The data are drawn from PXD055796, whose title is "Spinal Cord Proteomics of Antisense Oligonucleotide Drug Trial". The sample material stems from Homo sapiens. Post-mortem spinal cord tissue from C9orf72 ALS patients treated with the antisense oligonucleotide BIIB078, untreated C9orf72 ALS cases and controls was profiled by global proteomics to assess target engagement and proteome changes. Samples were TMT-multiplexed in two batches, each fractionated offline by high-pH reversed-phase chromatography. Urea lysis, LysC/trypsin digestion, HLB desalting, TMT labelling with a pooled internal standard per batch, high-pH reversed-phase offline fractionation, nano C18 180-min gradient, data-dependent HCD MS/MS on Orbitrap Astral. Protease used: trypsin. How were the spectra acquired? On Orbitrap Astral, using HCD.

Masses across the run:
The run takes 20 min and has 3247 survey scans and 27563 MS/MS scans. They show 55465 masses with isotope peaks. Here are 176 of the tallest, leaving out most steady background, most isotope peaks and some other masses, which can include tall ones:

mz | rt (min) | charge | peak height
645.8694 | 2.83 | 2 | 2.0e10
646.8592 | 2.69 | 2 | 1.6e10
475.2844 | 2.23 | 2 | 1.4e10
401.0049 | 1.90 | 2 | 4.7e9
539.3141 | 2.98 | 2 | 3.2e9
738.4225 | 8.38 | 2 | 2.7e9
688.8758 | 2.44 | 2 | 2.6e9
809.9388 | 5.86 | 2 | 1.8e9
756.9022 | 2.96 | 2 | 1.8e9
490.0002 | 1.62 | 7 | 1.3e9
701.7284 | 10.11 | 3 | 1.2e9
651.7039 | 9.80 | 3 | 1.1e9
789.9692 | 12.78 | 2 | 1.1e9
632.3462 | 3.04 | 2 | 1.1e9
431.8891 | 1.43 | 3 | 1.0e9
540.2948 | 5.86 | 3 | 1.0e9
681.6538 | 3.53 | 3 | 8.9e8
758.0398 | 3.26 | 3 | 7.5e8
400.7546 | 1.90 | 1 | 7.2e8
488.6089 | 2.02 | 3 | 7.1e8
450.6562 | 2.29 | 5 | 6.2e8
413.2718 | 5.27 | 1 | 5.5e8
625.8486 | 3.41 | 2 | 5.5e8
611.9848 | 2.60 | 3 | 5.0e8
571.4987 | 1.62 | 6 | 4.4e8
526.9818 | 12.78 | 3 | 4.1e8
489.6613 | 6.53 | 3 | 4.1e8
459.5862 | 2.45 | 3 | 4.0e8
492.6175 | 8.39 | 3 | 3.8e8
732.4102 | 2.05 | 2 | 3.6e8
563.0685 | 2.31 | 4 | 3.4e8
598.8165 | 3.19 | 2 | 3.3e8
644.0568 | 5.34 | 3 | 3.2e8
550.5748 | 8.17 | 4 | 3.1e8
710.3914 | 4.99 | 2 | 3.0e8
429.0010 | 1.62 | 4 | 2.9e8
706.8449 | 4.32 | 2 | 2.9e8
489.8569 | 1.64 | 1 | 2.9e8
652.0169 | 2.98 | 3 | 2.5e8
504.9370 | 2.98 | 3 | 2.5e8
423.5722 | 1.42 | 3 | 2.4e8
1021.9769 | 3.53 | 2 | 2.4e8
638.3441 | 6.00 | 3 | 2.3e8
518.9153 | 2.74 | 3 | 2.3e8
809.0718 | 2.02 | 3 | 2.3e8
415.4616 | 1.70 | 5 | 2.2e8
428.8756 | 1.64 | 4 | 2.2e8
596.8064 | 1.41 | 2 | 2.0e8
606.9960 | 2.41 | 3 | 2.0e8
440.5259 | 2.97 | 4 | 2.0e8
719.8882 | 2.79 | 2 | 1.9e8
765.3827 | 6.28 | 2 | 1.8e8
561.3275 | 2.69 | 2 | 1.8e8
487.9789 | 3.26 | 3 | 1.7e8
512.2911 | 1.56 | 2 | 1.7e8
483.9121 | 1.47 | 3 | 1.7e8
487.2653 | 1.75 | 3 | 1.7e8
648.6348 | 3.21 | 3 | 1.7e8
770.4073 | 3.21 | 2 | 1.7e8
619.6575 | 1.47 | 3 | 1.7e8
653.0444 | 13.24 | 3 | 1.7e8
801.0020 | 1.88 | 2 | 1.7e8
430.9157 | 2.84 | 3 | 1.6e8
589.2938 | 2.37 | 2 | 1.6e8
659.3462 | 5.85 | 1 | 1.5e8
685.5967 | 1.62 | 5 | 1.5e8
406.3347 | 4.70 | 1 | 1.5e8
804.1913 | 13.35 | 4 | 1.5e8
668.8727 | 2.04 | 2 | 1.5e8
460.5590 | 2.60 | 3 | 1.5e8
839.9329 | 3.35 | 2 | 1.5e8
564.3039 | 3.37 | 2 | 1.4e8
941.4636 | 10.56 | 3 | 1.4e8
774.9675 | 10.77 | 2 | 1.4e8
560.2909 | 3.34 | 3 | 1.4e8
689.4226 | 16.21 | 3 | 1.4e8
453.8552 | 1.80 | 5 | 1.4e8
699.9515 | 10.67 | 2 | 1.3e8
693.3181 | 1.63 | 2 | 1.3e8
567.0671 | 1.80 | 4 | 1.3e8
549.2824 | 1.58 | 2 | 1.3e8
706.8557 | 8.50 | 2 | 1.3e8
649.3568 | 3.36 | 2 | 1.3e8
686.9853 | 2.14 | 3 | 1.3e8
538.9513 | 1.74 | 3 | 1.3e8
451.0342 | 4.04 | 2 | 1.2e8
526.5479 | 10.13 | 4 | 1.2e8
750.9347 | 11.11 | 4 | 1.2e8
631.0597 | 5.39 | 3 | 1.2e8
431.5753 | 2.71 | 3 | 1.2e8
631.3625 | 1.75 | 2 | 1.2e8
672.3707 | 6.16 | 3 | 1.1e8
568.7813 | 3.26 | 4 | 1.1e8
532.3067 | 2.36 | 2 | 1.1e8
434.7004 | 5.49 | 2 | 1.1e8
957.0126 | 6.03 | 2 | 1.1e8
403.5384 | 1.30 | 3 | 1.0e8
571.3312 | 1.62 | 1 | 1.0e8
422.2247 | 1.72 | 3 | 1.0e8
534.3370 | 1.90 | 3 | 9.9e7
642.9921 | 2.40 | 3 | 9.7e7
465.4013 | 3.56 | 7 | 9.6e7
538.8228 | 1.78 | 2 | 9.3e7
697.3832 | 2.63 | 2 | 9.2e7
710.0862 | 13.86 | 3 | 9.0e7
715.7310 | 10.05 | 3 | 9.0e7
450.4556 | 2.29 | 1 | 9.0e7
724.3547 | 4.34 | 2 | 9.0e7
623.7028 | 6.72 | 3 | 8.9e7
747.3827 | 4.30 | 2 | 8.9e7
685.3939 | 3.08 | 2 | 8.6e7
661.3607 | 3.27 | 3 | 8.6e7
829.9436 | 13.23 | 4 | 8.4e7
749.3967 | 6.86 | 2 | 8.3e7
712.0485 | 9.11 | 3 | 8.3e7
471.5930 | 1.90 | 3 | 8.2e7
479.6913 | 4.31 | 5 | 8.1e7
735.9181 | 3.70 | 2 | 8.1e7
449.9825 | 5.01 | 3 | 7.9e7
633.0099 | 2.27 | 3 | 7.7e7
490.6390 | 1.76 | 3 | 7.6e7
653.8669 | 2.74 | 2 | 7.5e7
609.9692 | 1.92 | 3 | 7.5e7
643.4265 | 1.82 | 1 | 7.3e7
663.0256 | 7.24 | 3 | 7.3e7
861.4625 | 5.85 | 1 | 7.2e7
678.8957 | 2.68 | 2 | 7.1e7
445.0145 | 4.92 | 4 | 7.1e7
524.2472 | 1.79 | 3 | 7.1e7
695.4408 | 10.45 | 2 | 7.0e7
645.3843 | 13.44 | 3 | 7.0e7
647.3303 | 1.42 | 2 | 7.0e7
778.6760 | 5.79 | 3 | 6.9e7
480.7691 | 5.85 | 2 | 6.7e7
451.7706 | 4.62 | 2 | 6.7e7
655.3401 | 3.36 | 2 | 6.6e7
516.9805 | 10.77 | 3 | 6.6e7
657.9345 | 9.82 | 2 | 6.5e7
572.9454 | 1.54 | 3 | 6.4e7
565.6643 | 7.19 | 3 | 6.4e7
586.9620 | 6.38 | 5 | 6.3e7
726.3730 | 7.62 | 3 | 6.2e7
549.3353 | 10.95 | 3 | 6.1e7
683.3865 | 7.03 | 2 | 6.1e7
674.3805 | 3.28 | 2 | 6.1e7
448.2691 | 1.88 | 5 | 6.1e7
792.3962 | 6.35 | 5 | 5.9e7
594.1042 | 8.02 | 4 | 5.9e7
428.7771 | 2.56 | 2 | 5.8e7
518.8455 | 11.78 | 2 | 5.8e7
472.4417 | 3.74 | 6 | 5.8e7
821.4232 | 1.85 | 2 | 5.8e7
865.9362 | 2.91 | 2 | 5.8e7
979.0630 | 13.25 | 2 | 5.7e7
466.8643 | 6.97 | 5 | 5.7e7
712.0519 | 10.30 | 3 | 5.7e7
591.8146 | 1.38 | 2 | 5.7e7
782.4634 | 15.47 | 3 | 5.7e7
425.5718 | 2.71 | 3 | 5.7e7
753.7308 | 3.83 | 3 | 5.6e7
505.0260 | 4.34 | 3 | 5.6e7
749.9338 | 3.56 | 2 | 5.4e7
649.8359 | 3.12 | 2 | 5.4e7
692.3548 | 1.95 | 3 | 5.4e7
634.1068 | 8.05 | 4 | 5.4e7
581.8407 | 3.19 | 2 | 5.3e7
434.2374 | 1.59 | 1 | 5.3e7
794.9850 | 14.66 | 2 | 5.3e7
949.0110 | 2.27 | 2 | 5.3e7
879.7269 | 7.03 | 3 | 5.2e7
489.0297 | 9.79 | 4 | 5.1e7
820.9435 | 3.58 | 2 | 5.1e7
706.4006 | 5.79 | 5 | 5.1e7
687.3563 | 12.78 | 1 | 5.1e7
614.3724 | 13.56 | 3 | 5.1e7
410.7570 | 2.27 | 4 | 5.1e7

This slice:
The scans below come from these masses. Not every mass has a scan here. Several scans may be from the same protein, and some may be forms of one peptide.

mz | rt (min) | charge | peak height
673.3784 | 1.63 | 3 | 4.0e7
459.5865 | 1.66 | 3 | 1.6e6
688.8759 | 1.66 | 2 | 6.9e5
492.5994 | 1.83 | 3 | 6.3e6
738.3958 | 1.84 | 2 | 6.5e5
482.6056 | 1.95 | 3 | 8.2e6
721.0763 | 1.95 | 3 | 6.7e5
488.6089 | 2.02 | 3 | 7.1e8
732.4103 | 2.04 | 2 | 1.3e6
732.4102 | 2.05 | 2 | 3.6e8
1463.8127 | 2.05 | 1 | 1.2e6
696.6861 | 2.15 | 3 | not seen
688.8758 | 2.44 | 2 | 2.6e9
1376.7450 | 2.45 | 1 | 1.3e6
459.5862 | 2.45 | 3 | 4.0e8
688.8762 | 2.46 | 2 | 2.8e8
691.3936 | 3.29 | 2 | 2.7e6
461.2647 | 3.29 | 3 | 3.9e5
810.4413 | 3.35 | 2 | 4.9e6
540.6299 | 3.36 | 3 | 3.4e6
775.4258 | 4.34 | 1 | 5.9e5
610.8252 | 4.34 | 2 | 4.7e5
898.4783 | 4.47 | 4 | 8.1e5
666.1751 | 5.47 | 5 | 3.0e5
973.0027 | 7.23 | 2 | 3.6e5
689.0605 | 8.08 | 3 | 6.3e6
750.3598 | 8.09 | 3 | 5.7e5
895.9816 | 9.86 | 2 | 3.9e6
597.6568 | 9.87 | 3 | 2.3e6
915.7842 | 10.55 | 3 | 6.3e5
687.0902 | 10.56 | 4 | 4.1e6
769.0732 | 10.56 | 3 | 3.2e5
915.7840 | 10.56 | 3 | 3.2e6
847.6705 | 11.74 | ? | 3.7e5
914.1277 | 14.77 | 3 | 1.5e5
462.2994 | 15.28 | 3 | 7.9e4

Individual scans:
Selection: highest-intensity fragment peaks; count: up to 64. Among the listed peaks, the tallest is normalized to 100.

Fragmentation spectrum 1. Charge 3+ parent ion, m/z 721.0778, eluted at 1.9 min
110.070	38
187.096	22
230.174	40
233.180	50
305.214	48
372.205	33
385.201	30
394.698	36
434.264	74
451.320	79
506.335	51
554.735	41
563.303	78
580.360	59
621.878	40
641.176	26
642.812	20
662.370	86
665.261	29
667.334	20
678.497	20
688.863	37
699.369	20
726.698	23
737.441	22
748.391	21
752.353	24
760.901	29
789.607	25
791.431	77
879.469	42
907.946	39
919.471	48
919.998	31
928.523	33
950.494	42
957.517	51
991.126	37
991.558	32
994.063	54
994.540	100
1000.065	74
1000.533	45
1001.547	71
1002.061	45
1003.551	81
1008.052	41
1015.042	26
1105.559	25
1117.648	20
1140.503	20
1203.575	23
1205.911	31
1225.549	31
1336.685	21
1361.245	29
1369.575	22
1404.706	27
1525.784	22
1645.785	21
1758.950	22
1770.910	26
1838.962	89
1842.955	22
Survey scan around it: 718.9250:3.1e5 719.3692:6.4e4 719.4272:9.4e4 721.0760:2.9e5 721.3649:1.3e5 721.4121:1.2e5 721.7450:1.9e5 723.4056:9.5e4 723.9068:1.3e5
Matched peaks:
451.32 → y1 +K[+304.2071]
580.36 → y2 +E
621.88 → y5(2+) +ETK[+304.2071]
434.26 → b1 +[+304.2071]-E
563.30 → b2 +E
662.37 → b3 +V
919.47 → b5 +EQ
791.43 → b8(2+) +ETK[+304.2071]
305.21 → tag ion
Top hit: [+304.2071]-EEVEQETK[+304.2071]EK[+304.2071], firm
Source protein: Neurofilament medium polypeptide (NEFM, P07197)

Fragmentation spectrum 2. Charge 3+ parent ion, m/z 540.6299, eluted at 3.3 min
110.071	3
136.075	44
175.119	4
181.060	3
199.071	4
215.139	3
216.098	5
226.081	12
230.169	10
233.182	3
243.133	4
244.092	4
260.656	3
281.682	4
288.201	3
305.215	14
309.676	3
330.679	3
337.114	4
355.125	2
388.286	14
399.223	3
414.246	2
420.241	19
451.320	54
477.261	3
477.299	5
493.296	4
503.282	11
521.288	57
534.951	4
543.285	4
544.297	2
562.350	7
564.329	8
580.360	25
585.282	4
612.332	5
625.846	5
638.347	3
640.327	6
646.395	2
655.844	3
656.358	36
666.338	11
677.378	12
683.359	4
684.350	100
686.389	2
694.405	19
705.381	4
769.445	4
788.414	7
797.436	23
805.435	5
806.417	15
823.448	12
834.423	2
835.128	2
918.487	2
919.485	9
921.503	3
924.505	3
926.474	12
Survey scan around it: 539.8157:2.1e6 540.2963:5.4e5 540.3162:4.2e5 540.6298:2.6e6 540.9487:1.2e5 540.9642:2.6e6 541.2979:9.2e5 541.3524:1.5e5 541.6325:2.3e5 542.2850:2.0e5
Matched peaks:
451.32 → y1 +K[+304.2071]
580.36 → y2 +E
694.41 → y3 +N
823.45 → y4 +E
420.24 → b1 +[+304.2071]-D
521.29 → b2 +T
684.35 → b3 +Y
797.44 → b4 +I
926.47 → b5 +E
562.35 → y2-18
281.68 → y2-18(2+)
677.38 → y3-17
805.44 → y4-18
806.42 → y4-17
503.28 → b2-18
666.34 → b3-18
493.30 → a2
656.36 → a3
769.45 → a4
534.95 → prec-17(3+)
215.14 → int IE-28
216.10 → int EN-28
226.08 → int EN-18
243.13 → int IE
244.09 → int EN
136.08 → imm Y
305.22 → tag ion
Top hit: [+304.2071]-DTYIENEK[+304.2071], firm
Source protein: Dolichyl-diphosphooligosaccharide--protein glycosyltransferase subunit 1 (RPN1, P04843)

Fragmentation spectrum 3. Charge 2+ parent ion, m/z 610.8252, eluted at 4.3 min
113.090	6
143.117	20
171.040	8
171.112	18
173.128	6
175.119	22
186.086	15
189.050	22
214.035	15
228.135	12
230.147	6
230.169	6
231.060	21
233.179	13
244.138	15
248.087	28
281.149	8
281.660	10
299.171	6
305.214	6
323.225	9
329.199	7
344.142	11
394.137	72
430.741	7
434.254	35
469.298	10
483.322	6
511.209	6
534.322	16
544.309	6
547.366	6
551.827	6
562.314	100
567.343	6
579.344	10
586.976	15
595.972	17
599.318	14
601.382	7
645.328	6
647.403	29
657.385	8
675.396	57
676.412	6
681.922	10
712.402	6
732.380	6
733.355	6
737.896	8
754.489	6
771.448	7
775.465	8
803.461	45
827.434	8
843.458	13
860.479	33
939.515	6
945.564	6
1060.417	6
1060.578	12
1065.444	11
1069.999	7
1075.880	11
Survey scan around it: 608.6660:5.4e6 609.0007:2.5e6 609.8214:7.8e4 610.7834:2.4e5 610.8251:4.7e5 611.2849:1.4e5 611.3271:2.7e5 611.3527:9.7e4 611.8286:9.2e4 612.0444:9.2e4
Matched peaks:
248.09 → y2 +ND
434.25 → b1 +[+304.2071]-E
562.31 → b2 +Q
675.40 → b3 +L
803.46 → b4 +Q
860.48 → b5 +G
231.06 → y2-17
344.14 → y3-17
544.31 → b2-18
657.39 → b3-18
843.46 → b5-17
534.32 → a2
647.40 → a3
775.47 → a4
143.12 → int GL-28
171.11 → int GL
186.09 → int QG
228.14 → int LN
299.17 → int LQG
305.21 → tag ion
Top hit: [+304.2071]-EQLQGLND, firm
Source protein: Neurofilament medium polypeptide (NEFM, P07197) (or a close relative)

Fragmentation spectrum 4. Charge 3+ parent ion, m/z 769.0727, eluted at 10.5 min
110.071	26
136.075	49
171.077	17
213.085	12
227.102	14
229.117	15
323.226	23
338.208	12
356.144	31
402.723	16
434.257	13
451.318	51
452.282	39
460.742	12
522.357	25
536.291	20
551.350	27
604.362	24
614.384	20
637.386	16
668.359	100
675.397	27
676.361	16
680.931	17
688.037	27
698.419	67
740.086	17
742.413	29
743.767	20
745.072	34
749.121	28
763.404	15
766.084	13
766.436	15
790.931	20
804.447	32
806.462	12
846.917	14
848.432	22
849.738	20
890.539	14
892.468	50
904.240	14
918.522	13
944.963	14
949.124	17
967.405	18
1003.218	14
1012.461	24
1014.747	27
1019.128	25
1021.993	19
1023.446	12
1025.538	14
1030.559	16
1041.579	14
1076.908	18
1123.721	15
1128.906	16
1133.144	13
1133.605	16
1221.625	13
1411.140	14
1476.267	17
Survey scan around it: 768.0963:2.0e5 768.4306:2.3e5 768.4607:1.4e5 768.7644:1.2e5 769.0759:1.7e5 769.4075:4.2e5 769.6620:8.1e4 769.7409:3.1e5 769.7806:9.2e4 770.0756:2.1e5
Matched peaks:
451.32 → y1 +K[+304.2071]
614.38 → y2 +Y
604.36 → b3 +[+304.2071]-DAI
675.40 → b4 +A
804.45 → b5 +E
1133.61 → b8 +LDT
763.40 → prec-17(3+)
136.08 → imm Y
Top hit: [+304.2071]-DAIAELDTLNEDSYK[+304.2071], good
Source protein: 14-3-3 protein gamma (YWHAG, P61981) (or a close relative)

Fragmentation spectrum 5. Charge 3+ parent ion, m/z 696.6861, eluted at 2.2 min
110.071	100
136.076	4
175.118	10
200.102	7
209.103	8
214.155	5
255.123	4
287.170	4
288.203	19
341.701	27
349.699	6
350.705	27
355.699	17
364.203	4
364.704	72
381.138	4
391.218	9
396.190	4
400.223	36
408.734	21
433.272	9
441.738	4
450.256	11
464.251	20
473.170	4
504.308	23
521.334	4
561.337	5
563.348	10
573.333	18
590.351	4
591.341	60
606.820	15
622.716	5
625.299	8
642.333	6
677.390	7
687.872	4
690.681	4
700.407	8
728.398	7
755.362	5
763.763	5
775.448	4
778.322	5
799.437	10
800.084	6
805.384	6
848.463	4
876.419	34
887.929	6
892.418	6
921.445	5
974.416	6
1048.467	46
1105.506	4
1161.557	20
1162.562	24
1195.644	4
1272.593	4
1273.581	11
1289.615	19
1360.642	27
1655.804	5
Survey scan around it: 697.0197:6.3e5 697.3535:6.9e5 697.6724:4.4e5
Matched peaks:
175.12 → y1 +R
288.20 → y2 +I
805.38 → y6
876.42 → y7 +A
1048.47 → y9 +GD
1161.56 → y10 +L
1289.62 → y11 +Q
1360.64 → y12 +A
433.27 → b1 +[+304.2071]-Q
504.31 → b2 +A
591.34 → b3 +S
728.40 → b4 +H
364.70 → b4(2+)
799.44 → b5 +A
400.22 → b5(2+)
464.25 → b6(2+) +Q
606.82 → b9(2+) +LGD
625.30 → y5-17
974.42 → y8-17
1272.59 → y11-17
573.33 → b3-18
355.70 → b4-18(2+)
391.22 → b5-18(2+)
892.42 → b14-17(2+)
563.35 → a3
700.41 → a4
690.68 → prec-18(3+)
200.10 → int AQ
209.10 → int HA
110.07 → imm H
136.08 → imm Y
1162.56 → y10 13C
Top hit: [+304.2071]-QASHAQLGDAYD[-18.0106]QEIR, tentative or [+304.2071]-QASHAQLGDAYDQE[-18.0106]IR, speculative
Source protein: Neurofilament medium polypeptide (NEFM, P07197)

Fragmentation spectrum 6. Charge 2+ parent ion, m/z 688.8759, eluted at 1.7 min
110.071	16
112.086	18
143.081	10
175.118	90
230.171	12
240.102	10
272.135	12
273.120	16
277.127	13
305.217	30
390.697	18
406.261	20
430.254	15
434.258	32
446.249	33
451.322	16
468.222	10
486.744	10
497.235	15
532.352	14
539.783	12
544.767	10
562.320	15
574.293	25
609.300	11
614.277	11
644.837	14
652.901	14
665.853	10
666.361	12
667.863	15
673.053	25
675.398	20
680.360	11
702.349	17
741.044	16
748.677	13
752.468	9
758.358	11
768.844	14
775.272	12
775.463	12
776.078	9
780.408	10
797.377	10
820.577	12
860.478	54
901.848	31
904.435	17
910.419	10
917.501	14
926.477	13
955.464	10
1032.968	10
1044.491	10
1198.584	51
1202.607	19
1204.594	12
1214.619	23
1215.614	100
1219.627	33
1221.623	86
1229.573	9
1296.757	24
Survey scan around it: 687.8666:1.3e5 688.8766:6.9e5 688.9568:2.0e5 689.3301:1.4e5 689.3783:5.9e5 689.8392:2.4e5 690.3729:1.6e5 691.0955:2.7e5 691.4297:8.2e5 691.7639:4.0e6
Relative to scan 3, the neutral mass is about 156.10 Da heavier. Recurring here: scan 3's b1, b2, b3 and b5.
Matched peaks:
175.12 → y1 +R
574.29 → y5
702.35 → y6 +Q
434.26 → b1 +[+304.2071]-E
562.32 → b2 +Q
675.40 → b3 +L
860.48 → b5 +QG
272.14 → y2-18
273.12 → y2-17
406.26 → a1
680.36 → prec-17(2+)
112.09 → imm R-17
Top hit: [+304.2071]-EQLQGLNDR, firm
Source protein: Neurofilament medium polypeptide (NEFM, P07197) (or a close relative)

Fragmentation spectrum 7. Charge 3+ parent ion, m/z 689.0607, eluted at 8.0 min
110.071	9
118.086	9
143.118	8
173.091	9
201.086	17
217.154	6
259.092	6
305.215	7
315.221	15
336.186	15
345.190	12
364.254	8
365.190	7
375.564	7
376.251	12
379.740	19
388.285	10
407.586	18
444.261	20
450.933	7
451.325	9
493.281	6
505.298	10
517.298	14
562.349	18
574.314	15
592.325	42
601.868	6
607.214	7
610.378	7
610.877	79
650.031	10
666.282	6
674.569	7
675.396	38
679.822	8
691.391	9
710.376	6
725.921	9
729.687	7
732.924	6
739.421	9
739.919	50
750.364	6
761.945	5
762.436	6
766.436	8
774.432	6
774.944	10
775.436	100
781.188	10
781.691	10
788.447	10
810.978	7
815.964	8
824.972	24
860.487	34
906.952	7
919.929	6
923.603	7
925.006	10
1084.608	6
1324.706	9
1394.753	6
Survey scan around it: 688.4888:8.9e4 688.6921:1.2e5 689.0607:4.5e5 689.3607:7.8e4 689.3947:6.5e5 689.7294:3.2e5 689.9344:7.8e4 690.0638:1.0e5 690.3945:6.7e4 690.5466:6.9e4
Matched peaks:
118.09 → y1 +V
217.15 → y2 +V
376.25 → b1 +[+304.2071]-A
505.30 → b2 +E
592.33 → b3 +S
788.45 → b5 +PV
610.88 → b6(2+) +K[+304.2071]
675.40 → b7(2+) +E
739.92 → b8(2+) +E
775.44 → b9(2+) +A
824.97 → b10(2+) +V
860.49 → b11(2+) +A
925.01 → b12(2+) +E
574.31 → b3-18
601.87 → b6-18(2+)
766.44 → b9-18(2+)
815.96 → b10-18(2+)
173.09 → int EA-28
201.09 → int EA
259.09 → int EE
562.35 → int K[+304.2071]E
691.39 → int K[+304.2071]EE
305.22 → tag ion
Top hit: [+304.2071]-AESPVK[+304.2071]EEAVAEVV, firm
Source protein: Neurofilament medium polypeptide (NEFM, P07197)

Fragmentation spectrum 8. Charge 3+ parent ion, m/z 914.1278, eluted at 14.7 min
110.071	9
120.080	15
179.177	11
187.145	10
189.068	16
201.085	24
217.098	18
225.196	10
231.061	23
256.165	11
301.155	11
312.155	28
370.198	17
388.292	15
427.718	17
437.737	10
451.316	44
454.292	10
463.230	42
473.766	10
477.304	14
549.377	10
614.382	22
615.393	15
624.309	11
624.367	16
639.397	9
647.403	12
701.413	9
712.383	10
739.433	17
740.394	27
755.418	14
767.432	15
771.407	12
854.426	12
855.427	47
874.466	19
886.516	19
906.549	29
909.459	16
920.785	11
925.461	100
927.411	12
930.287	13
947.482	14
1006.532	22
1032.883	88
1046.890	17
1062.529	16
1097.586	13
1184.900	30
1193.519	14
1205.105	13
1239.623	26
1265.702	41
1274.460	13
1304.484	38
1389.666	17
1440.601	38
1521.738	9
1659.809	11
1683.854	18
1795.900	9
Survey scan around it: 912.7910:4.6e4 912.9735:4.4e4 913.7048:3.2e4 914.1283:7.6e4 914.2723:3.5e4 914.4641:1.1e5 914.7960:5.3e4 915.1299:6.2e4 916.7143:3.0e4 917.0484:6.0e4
Matched peaks:
451.32 → y1 +K[+304.2071]
614.38 → y2 +Y
701.41 → y3 +S
1389.67 → y9
477.30 → b2 +[+304.2071]-TA
624.37 → b3 +F
854.43 → b5 +DD
925.46 → b6 +A
1795.90 → b14
256.17 → int AIA
120.08 → imm F
Top hit: [+304.2071]-TAFDDAIAELDTLN[+0.9840]EDSYK[+304.2071], good
Source protein: 14-3-3 protein gamma (YWHAG, P61981)

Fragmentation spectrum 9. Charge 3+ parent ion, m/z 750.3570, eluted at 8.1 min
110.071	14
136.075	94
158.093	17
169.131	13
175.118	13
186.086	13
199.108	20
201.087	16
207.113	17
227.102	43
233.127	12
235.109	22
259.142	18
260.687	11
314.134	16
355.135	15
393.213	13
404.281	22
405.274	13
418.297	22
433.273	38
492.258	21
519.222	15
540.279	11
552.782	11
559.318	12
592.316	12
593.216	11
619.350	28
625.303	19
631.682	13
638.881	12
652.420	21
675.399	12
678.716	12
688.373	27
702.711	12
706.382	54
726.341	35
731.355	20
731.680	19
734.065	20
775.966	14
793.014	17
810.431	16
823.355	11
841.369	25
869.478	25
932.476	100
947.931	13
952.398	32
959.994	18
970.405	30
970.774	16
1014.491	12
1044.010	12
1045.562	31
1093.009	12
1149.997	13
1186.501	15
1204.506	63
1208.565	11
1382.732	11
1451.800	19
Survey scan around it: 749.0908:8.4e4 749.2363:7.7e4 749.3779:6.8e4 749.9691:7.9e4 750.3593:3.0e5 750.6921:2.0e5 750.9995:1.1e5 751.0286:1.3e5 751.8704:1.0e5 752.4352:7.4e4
Matched peaks:
175.12 → y1 +R
726.34 → y6
841.37 → y7 +D
970.41 → y8 +E
1204.51 → y10 +YA
433.27 → b1 +[+304.2071]-Q
619.35 → b2 +W
706.38 → b3 +S
932.48 → b5 +PE
1045.56 → b6 +I
158.09 → y1-17
259.14 → y2-17
823.36 → y7-18
952.40 → y8-18
1186.50 → y10-18
688.37 → b3-18
405.27 → a1
199.11 → int PE-28
201.09 → int AE
207.11 → int YA-28
227.10 → int PE
235.11 → int YA
314.13 → int SPE
136.08 → imm Y
Top hit: [+304.2071]-QWSPEIYAEDTGEYTR, firm
Source protein: Oxidation resistance protein 1 (OXR1, Q8N573)

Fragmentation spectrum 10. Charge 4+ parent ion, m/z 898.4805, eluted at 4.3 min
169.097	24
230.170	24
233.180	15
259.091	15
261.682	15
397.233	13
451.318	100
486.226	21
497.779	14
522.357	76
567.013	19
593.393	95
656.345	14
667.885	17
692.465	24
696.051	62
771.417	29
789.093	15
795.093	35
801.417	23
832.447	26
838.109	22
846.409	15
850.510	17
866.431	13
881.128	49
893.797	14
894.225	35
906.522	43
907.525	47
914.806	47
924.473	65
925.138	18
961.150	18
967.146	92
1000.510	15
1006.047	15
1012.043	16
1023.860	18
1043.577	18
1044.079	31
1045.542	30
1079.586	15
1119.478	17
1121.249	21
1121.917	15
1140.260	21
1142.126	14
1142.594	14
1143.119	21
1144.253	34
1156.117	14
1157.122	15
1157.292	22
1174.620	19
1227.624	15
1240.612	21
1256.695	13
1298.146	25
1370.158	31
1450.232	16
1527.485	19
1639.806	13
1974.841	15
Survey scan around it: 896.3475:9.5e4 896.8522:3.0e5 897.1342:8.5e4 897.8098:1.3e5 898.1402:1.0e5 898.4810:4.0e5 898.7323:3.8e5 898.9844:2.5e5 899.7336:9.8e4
Matched peaks:
451.32 → y1 +K[+304.2071]
522.36 → y2 +A
261.68 → y2(2+)
593.39 → y3 +A
692.47 → y4 +V
1079.59 → y7 +EEE
1227.62 → y16(2+)
567.01 → b7(3+)
1043.58 → b10(2+) +EEE
696.05 → b10(3+)
771.42 → b12(3+) +PE
795.09 → b13(3+) +A
838.11 → b14(3+) +E
881.13 → b15(3+) +E
1450.23 → b17(2+) +EE
967.15 → b17(3+)
1023.86 → b19(3+) +VA
894.23 → prec-17(4+)
259.09 → int EE
1044.08 → b10(2+) 13C
Top hit: [+304.2071]-K[+304.2071]EAAEEK[+304.2071]EEEPEAEEEEVAAK[+304.2071], firm
Source protein: Neurofilament medium polypeptide (NEFM, P07197)

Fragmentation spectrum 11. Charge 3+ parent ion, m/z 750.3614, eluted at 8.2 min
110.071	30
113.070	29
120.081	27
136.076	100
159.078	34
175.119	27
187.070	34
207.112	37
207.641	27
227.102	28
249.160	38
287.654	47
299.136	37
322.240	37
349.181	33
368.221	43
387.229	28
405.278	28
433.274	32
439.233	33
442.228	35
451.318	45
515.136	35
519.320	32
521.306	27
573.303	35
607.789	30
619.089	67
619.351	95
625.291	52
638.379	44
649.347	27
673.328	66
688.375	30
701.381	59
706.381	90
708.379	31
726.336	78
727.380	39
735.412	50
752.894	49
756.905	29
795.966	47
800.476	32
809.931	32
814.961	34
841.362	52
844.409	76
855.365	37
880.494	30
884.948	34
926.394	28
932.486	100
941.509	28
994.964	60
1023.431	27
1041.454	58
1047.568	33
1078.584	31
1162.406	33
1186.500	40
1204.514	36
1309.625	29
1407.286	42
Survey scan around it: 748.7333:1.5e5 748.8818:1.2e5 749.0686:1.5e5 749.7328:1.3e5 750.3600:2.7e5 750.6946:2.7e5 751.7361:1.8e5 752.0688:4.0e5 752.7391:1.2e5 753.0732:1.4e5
Same precursor as scan 9 and at about the same time. Shared peaks include scan 9's b1, b2, b3, b5, y1, y6, y7 and y10.
Matched peaks:
175.12 → y1 +R
439.23 → y3 +YT
625.29 → y5 +GE
726.34 → y6 +T
841.36 → y7 +D
1041.45 → y9 +AE
1204.51 → y10 +Y
433.27 → b1 +[+304.2071]-Q
619.35 → b2 +W
706.38 → b3 +S
932.49 → b5 +PE
1023.43 → y9-18
1186.50 → y10-18
688.38 → b3-18
405.28 → a1
136.08 → imm Y
Top hit: [+304.2071]-QWSPEIYAEDTGEYTR, firm
Source protein: Oxidation resistance protein 1 (OXR1, Q8N573)

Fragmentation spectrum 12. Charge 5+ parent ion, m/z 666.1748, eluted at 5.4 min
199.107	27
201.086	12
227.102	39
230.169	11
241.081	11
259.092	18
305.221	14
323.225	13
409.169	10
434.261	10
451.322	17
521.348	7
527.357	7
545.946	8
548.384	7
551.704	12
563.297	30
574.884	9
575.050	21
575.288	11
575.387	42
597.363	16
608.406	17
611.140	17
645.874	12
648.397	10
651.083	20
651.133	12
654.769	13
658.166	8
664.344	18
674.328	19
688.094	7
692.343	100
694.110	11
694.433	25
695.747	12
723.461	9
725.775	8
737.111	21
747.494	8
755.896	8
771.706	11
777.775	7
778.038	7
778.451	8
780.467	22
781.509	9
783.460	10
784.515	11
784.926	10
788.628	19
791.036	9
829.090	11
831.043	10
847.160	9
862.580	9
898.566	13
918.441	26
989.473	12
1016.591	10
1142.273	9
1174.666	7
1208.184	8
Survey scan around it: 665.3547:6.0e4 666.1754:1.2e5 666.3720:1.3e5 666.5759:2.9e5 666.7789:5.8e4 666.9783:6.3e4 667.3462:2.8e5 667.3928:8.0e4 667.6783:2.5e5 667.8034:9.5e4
Matched peaks:
451.32 → y1 +K[+304.2071]
574.88 → y5(2+)
791.04 → y6(2+) +K[+304.2071]
575.05 → y8(3+) +AA
651.08 → y10(3+) +EV
694.11 → y11(3+) +E
737.11 → y12(3+) +E
434.26 → b1 +[+304.2071]-E
563.30 → b2 +E
692.34 → b3 +E
918.44 → b5 +PE
989.47 → b6 +A
674.33 → b3-18
664.34 → a3
575.39 → int AAK[+304.2071]
Top hit: [+304.2071]-EEEPEAEEEEVAAK[+304.2071]K[+304.2071]S[-18.0106]PVK[+304.2071], good
Source protein: Neurofilament medium polypeptide (NEFM, P07197)

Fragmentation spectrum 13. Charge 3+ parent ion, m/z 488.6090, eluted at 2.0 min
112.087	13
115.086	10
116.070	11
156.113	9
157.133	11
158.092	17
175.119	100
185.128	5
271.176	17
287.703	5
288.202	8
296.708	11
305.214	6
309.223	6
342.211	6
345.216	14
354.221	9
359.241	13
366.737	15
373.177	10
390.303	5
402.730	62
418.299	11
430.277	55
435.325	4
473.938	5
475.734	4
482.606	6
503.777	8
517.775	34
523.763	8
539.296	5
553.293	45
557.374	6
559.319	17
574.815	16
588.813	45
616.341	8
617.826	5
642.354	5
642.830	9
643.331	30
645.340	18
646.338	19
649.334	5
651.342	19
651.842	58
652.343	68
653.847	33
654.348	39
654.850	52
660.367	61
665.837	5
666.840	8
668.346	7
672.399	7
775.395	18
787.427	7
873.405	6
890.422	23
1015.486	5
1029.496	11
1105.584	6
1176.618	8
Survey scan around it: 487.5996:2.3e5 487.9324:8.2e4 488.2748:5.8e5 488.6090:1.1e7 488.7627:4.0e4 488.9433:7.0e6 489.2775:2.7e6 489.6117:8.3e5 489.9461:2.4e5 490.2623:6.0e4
Matched peaks:
175.12 → y1 +R
288.20 → y2 +I
359.24 → y3 +A
430.28 → y4 +A
559.32 → y5 +E
660.37 → y6 +T
775.40 → y7 +D
890.42 → y8 +D
523.76 → y9(2+) +R
418.30 → b1 +[+304.2071]-L
287.70 → b2(2+) +R
345.22 → b3(2+) +D
402.73 → b4(2+) +D
517.78 → b6(2+) +TE
1105.58 → b7 +A
553.29 → b7(2+)
1176.62 → b8 +A
588.81 → b8(2+)
158.09 → y1-17
271.18 → y2-17
342.21 → y3-17
642.35 → y6-18
1029.50 → y9-17
557.37 → b2-17
672.40 → b3-17
787.43 → b4-17
390.30 → a1
482.61 → prec-18(3+)
157.13 → int AI-28
185.13 → int AI
112.09 → imm R-17
305.21 → tag ion
Top hit: [+304.2071]-LRDDTEAAIR, firm
Source protein: Neurofilament medium polypeptide (NEFM, P07197)

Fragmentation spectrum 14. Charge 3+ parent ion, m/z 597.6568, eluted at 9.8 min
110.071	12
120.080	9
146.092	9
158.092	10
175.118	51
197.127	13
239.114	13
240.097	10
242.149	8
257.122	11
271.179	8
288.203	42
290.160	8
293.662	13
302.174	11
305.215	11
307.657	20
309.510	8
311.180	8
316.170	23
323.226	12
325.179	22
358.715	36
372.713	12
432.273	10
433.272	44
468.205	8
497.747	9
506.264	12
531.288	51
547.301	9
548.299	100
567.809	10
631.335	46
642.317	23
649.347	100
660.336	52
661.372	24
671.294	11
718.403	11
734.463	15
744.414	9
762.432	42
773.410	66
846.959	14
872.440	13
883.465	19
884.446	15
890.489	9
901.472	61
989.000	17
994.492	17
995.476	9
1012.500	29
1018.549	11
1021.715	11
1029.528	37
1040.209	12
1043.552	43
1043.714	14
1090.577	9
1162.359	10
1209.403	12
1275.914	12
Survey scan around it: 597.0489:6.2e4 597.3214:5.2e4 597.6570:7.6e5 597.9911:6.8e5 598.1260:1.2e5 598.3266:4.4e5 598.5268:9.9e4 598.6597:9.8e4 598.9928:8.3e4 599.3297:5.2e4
Matched peaks:
175.12 → y1 +R
288.20 → y2 +L
531.29 → y4 +NE
660.34 → y5 +E
773.41 → y6 +L
901.47 → y7 +Q
1029.53 → y8 +Q
433.27 → b1 +[+304.2071]-Q
548.30 → b2 +D
649.35 → b3 +T
762.43 → b4 +I
890.49 → b5 +Q
1018.55 → b6 +Q
158.09 → y1-17
271.18 → y2-17
642.32 → y5-18
883.47 → y7-18
884.45 → y7-17
1012.50 → y8-17
506.26 → y8-18(2+)
631.34 → b3-18
744.41 → b4-18
242.15 → int IQ
257.12 → int QQ
305.22 → tag ion
Top hit: [+304.2071]-QDTIQQLENELR, firm
Source protein: Neurofilament medium polypeptide (NEFM, P07197)

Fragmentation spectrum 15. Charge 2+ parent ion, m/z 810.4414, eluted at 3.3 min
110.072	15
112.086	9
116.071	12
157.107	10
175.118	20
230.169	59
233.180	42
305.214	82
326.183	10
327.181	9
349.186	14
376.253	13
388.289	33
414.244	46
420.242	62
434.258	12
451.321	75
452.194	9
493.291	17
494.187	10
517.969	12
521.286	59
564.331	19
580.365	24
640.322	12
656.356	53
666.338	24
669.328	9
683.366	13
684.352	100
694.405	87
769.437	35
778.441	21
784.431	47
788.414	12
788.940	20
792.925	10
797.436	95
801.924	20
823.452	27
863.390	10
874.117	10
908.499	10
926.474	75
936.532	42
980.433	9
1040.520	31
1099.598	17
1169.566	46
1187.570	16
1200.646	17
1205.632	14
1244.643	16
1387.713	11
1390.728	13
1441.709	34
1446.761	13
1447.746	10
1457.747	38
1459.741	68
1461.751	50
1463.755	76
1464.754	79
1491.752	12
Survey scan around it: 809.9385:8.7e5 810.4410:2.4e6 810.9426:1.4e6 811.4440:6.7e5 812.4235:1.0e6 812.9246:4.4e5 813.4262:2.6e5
Same neutral mass as scan 2, at another charge and at about the same time. Shared peaks include that scan's b2, b3, b4, b5, y1, y2, y3 and y4.
Matched peaks:
451.32 → y1 +K[+304.2071]
580.37 → y2 +E
694.41 → y3 +N
823.45 → y4 +E
936.53 → y5 +I
1099.60 → y6 +Y
1200.65 → y7 +T
420.24 → b1 +[+304.2071]-D
521.29 → b2 +T
684.35 → b3 +Y
797.44 → b4 +I
926.47 → b5 +E
1040.52 → b6 +N
1169.57 → b7 +E
666.34 → b3-18
493.29 → a2
656.36 → a3
769.44 → a4
801.92 → prec-17(2+)
305.21 → tag ion
Top hit: [+304.2071]-DTYIENEK[+304.2071], firm
Source protein: Dolichyl-diphosphooligosaccharide--protein glycosyltransferase subunit 1 (RPN1, P04843)

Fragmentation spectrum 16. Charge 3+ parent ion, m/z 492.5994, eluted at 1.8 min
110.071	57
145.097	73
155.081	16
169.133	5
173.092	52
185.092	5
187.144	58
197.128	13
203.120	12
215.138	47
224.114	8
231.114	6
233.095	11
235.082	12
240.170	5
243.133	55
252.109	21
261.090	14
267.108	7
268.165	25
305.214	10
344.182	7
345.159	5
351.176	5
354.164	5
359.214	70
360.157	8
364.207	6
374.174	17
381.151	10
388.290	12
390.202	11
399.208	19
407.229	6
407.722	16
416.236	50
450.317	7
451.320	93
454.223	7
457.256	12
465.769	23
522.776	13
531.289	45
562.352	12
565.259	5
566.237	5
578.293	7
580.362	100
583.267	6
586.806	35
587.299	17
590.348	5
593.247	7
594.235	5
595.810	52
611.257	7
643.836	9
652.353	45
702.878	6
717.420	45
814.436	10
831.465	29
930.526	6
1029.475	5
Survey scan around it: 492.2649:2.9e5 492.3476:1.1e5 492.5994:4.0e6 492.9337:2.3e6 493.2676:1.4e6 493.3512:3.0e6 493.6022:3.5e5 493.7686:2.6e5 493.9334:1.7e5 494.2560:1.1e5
Matched peaks:
451.32 → y1 +K[+304.2071]
580.36 → y2 +E
717.42 → y3 +H
359.21 → y3(2+)
831.47 → y4 +N
416.24 → y4(2+)
930.53 → y5 +V
465.77 → y5(2+)
531.29 → y6(2+) +M
595.81 → y7(2+) +E
652.35 → y8(2+) +L
702.88 → y9(2+) +T
173.09 → b2 +AT
562.35 → y2-18
814.44 → y4-17
407.23 → y4-18(2+)
407.72 → y4-17(2+)
457.26 → y5-17(2+)
522.78 → y6-17(2+)
586.81 → y7-18(2+)
587.30 → y7-17(2+)
643.84 → y8-17(2+)
155.08 → b2-18
268.17 → b3-18
145.10 → a2
187.14 → int TL-28
197.13 → int TL-18
203.12 → int MV-28
215.14 → int TL
224.11 → int NH-28
231.11 → int MV
233.10 → int EM-28
243.13 → int LE
252.11 → int NH
261.09 → int EM
267.11 → int HE
344.18 → int TLE
345.16 → int MVN
351.18 → int VNH
360.16 → int EMV
374.17 → int LEM
381.15 → int NHE
110.07 → imm H
305.21 → tag ion
Top hit: ATLEMVNHEK[+304.2071], firm
Source protein: Neurofilament medium polypeptide (NEFM, P07197)

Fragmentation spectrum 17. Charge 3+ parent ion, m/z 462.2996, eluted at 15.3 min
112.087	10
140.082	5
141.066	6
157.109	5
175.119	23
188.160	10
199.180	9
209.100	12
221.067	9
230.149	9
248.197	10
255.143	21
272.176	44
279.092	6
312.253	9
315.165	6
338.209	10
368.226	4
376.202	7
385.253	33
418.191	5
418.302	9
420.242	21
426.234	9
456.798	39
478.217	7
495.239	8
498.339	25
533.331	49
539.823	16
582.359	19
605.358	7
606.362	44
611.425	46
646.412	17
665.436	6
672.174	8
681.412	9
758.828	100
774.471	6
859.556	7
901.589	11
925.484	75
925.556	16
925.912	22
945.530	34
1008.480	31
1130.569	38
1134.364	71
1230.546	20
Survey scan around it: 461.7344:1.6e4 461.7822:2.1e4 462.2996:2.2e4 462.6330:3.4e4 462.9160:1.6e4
Matched peaks:
175.12 → y1 +R
272.18 → y2 +P
385.25 → y3 +I
498.34 → y4 +L
418.30 → b1 +[+304.2071]-L
157.11 → y1-18
255.14 → y2-17
368.23 → y3-17
112.09 → imm R-17
Top hit: [+304.2071]-LVIEAGLIPR, fair
Source protein: Importin subunit alpha-8 (KPNA7, A9QM74), if the peptide is right

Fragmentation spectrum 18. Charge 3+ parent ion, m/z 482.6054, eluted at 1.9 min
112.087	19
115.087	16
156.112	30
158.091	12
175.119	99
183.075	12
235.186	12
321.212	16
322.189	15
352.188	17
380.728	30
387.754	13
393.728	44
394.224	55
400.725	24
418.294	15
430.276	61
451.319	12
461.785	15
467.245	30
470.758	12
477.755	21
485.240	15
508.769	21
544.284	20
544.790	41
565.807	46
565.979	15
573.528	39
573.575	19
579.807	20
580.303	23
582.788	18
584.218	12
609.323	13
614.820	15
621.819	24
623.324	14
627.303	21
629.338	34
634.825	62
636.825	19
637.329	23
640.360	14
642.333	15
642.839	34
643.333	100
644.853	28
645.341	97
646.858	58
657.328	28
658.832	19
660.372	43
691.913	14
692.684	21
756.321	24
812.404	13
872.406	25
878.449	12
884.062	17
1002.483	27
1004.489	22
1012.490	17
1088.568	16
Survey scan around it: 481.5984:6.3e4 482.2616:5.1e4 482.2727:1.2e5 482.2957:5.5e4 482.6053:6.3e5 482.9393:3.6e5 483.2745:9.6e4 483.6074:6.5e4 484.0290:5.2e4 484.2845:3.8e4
Matched peaks:
175.12 → y1 +R
430.28 → y4 +AAI
660.37 → y6 +TE
872.41 → y8 +D[-18.0106]D
418.29 → b1 +[+304.2071]-L
393.73 → b4(2+) +RD[-18.0106]D
508.77 → b6(2+) +TE
544.28 → b7(2+) +A
579.81 → b8(2+) +A
158.09 → y1-17
643.33 → y6-17
112.09 → imm R-17
580.30 → b8(2+) 13C
Top hit: [+304.2071]-LRD[-18.0106]DTEAAIR, tentative or [+304.2071]-LRDD[-18.0106]TEAAIR, tentative
Source protein: Neurofilament medium polypeptide (NEFM, P07197)

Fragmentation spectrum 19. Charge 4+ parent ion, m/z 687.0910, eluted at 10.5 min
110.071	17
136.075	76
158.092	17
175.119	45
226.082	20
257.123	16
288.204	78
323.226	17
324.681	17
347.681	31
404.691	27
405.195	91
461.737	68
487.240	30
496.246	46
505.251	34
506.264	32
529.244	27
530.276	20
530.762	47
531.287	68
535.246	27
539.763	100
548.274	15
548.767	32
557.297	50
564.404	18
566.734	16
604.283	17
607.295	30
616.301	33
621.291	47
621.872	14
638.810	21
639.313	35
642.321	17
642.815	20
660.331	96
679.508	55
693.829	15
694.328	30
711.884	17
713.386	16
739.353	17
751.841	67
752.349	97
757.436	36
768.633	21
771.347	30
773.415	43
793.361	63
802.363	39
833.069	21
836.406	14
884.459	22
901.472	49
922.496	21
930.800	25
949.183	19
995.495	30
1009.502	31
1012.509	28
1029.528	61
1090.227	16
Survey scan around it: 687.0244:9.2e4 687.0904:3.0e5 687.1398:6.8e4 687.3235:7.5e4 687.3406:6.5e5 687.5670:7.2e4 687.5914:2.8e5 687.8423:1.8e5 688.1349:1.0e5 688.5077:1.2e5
Against scan 14, this peptide measures about 954.39 Da heavier. Shared peaks include scan 14's y1, y2, y4, y5, y6, y7 and y8.
Matched peaks:
175.12 → y1 +R
288.20 → y2 +L
531.29 → y4 +NE
660.33 → y5 +E
773.42 → y6 +L
901.47 → y7 +Q
1029.53 → y8 +Q
557.30 → b2 +[+304.2071]-HN[+0.9840]
347.68 → b3(2+) +H
405.20 → b4(2+) +D
461.74 → b5(2+) +L
1009.50 → b6 +S
505.25 → b6(2+)
548.77 → b7(2+) +S
694.33 → b9(2+) +YQ
751.84 → b10(2+) +D
802.36 → b11(2+) +T
535.25 → b11(3+)
158.09 → y1-17
642.32 → y5-18
1012.51 → y8-17
506.26 → y8-18(2+)
496.25 → b6-18(2+)
539.76 → b7-18(2+)
621.29 → b8-18(2+)
793.36 → b11-18(2+)
257.12 → int QQ
110.07 → imm H
136.08 → imm Y
752.35 → b10(2+) 13C
Top hit: [+304.2071]-HN[+0.9840]HDLSSYQDTIQQLENELR, firm
Source protein: Neurofilament medium polypeptide (NEFM, P07197)

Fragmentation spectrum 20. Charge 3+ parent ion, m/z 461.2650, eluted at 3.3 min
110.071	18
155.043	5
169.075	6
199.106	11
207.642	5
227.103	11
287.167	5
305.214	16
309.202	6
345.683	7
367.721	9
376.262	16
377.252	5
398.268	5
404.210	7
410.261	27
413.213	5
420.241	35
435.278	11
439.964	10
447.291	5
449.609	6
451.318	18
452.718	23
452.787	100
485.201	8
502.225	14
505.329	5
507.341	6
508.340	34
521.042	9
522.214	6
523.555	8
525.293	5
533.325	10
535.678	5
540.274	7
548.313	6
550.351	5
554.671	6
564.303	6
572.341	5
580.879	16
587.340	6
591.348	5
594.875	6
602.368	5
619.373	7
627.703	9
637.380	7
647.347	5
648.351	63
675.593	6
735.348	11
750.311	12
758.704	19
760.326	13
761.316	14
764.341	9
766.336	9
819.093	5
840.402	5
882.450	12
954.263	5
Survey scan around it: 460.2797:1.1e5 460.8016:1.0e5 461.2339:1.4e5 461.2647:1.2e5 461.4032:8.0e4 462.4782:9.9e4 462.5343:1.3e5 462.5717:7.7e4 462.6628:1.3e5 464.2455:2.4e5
Matched peaks:
451.32 → y1 +K[+304.2071]
508.34 → y2 +G
637.38 → y3 +E
367.72 → y4(2+) +P
420.24 → b1 +[+304.2071]-D
533.33 → b2 +I
648.35 → b3 +D
619.37 → y3-18
505.33 → a2
305.21 → tag ion
Top hit: [+304.2071]-DIDPEGK[+304.2071], firm
Source protein: DNA-directed RNA polymerases I, II, and III subunit RPABC3 (POLR2H, P52434)

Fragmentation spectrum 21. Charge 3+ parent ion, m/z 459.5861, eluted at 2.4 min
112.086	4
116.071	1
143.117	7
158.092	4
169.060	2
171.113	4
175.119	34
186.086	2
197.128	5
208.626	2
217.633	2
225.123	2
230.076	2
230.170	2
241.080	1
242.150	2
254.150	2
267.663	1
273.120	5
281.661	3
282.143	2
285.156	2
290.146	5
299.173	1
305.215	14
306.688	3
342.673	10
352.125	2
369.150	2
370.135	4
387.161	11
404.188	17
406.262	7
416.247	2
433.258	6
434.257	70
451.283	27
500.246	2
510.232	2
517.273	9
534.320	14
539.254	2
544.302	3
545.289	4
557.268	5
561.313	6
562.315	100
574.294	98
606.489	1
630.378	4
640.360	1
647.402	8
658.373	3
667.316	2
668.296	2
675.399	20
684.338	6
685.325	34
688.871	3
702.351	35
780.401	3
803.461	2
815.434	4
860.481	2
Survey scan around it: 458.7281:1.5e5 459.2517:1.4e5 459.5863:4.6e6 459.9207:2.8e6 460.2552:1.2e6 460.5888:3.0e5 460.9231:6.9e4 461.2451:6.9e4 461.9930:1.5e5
The same neutral mass as scan 6, at another charge. Recurring here: scan 6's b1, b2, b3, b5, y1, y5 and y6.
Matched peaks:
175.12 → y1 +R
290.15 → y2 +D
404.19 → y3 +N
517.27 → y4 +L
574.29 → y5 +G
702.35 → y6 +Q
815.43 → y7 +L
434.26 → b1 +[+304.2071]-E
562.32 → b2 +Q
675.40 → b3 +L
803.46 → b4 +Q
860.48 → b5 +G
158.09 → y1-17
273.12 → y2-17
387.16 → y3-17
500.25 → y4-17
557.27 → y5-17
684.34 → y6-18
685.33 → y6-17
342.67 → y6-18(2+)
544.30 → b2-18
545.29 → b2-17
658.37 → b3-17
406.26 → a1
534.32 → a2
647.40 → a3
688.87 → prec(2+)
143.12 → int GL-28
171.11 → int GL
186.09 → int QG
230.08 → int ND
242.15 → int QL
285.16 → int GLN
299.17 → int LQG
112.09 → imm R-17
305.22 → tag ion
Top hit: [+304.2071]-EQLQGLNDR, firm
Source protein: Neurofilament medium polypeptide (NEFM, P07197) (or a close relative)

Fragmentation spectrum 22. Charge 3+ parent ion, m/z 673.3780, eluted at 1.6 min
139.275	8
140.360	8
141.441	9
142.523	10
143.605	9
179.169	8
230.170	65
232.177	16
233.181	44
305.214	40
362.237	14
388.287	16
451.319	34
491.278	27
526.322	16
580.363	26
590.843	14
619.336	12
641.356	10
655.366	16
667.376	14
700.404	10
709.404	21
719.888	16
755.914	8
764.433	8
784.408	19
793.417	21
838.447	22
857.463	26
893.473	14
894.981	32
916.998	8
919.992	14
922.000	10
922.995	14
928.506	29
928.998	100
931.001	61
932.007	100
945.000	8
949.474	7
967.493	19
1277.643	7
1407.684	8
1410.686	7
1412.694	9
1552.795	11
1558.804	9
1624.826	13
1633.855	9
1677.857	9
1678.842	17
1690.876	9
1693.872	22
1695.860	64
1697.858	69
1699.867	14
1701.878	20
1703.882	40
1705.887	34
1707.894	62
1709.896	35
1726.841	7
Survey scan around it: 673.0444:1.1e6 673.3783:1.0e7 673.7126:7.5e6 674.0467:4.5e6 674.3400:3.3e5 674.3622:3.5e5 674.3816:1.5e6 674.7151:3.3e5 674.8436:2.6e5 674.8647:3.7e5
Matched peaks:
451.32 → y1 +K[+304.2071]
580.36 → y2 +E
709.40 → y3 +E
838.45 → y4 +E
967.49 → y5 +E
700.40 → y6(2+) +K[+304.2071]
764.43 → y7(2+) +Q
362.24 → b1 +[+304.2071]-G
491.28 → b2 +E
619.34 → b3 +Q
526.32 → b4(2+) +K[+304.2071]
590.84 → b5(2+) +E
655.37 → b6(2+) +E
719.89 → b7(2+) +E
784.41 → b8(2+) +E
949.47 → y5-18
755.91 → y7-17(2+)
667.38 → prec-18(3+)
305.21 → tag ion
Top hit: [+304.2071]-GEQK[+304.2071]EEEEK[+304.2071], firm
Source protein: Neurofilament medium polypeptide (NEFM, P07197)

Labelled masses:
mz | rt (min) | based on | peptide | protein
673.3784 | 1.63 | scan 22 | [+304.2071]-GEQK[+304.2071]EEEEK[+304.2071] | NEFM
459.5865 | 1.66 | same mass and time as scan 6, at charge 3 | [+304.2071]-EQLQGLNDR | NEFM (or a close relative)
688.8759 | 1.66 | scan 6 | [+304.2071]-EQLQGLNDR | NEFM (or a close relative)
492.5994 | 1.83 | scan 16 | ATLEMVNHEK[+304.2071] | NEFM
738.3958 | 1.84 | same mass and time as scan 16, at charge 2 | ATLEMVNHEK[+304.2071] | NEFM
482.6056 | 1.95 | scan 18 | [+304.2071]-LRD[-18.0106]DTEAAIR (site uncertain) | NEFM
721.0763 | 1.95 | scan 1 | [+304.2071]-EEVEQETK[+304.2071]EK[+304.2071] | NEFM
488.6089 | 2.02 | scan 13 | [+304.2071]-LRDDTEAAIR | NEFM
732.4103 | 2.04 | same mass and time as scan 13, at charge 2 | [+304.2071]-LRDDTEAAIR | NEFM
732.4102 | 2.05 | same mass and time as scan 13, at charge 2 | [+304.2071]-LRDDTEAAIR | NEFM
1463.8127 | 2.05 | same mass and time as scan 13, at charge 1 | [+304.2071]-LRDDTEAAIR | NEFM
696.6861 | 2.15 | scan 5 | [+304.2071]-QASHAQLGDAYD[-18.0106]QEIR (site uncertain) | NEFM
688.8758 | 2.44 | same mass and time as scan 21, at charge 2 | [+304.2071]-EQLQGLNDR | NEFM (or a close relative)
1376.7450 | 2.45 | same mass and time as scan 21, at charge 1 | [+304.2071]-EQLQGLNDR | NEFM (or a close relative)
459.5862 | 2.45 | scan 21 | [+304.2071]-EQLQGLNDR | NEFM (or a close relative)
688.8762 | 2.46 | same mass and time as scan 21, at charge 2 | [+304.2071]-EQLQGLNDR | NEFM (or a close relative)
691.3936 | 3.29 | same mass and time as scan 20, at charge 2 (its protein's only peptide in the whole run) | [+304.2071]-DIDPEGK[+304.2071] | POLR2H (rests on one peptide)
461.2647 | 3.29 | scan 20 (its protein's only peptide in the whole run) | [+304.2071]-DIDPEGK[+304.2071] | POLR2H (rests on one peptide)
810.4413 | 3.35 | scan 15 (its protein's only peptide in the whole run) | [+304.2071]-DTYIENEK[+304.2071] | RPN1 (rests on one peptide)
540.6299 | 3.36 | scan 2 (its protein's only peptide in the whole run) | [+304.2071]-DTYIENEK[+304.2071] | RPN1 (rests on one peptide)
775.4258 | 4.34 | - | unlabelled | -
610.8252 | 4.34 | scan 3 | [+304.2071]-EQLQGLND | NEFM (or a close relative)
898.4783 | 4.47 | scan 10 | [+304.2071]-K[+304.2071]EAAEEK[+304.2071]EEEPEAEEEEVAAK[+304.2071] | NEFM
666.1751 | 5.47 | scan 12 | [+304.2071]-EEEPEAEEEEVAAK[+304.2071]K[+304.2071]S[-18.0106]PVK[+304.2071] | NEFM
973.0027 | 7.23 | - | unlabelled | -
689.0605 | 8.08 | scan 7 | [+304.2071]-AESPVK[+304.2071]EEAVAEVV | NEFM
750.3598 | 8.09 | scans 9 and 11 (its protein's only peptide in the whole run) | [+304.2071]-QWSPEIYAEDTGEYTR | OXR1 (rests on one peptide)
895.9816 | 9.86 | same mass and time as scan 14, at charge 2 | [+304.2071]-QDTIQQLENELR | NEFM
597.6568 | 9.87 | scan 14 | [+304.2071]-QDTIQQLENELR | NEFM
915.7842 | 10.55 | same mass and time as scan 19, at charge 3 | [+304.2071]-HN[+0.9840]HDLSSYQDTIQQLENELR | NEFM
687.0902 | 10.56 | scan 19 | [+304.2071]-HN[+0.9840]HDLSSYQDTIQQLENELR | NEFM
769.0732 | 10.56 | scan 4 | [+304.2071]-DAIAELDTLNEDSYK[+304.2071] | YWHAG (or a close relative)
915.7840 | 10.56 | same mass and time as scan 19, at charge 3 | [+304.2071]-HN[+0.9840]HDLSSYQDTIQQLENELR | NEFM
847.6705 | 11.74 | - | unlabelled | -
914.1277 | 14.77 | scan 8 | [+304.2071]-TAFDDAIAELDTLN[+0.9840]EDSYK[+304.2071] | YWHAG
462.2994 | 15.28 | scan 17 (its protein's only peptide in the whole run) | [+304.2071]-LVIEAGLIPR (uncertain) | KPNA7, if the peptide is right (rests on one peptide)

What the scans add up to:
- Scans 1, 3, 5, 6, 7, 10, 12, 13, 14, 16, 18, 19, 21 and 22: 12 peptides of Neurofilament medium polypeptide (NEFM, P07197). These scans cover residues 103-111, 140-155, 159-168, 195-204, 352-371, 489-514, 699-707, 734-747 and 810-819 of its 916 residues. 2 of the peptides could also come from a close relative.
- Scans 4 and 8: 2 peptides of 14-3-3 protein gamma (YWHAG, P61981). These scans cover residues 199-217 of its 247 residues. 1 of the peptides could also come from a close relative.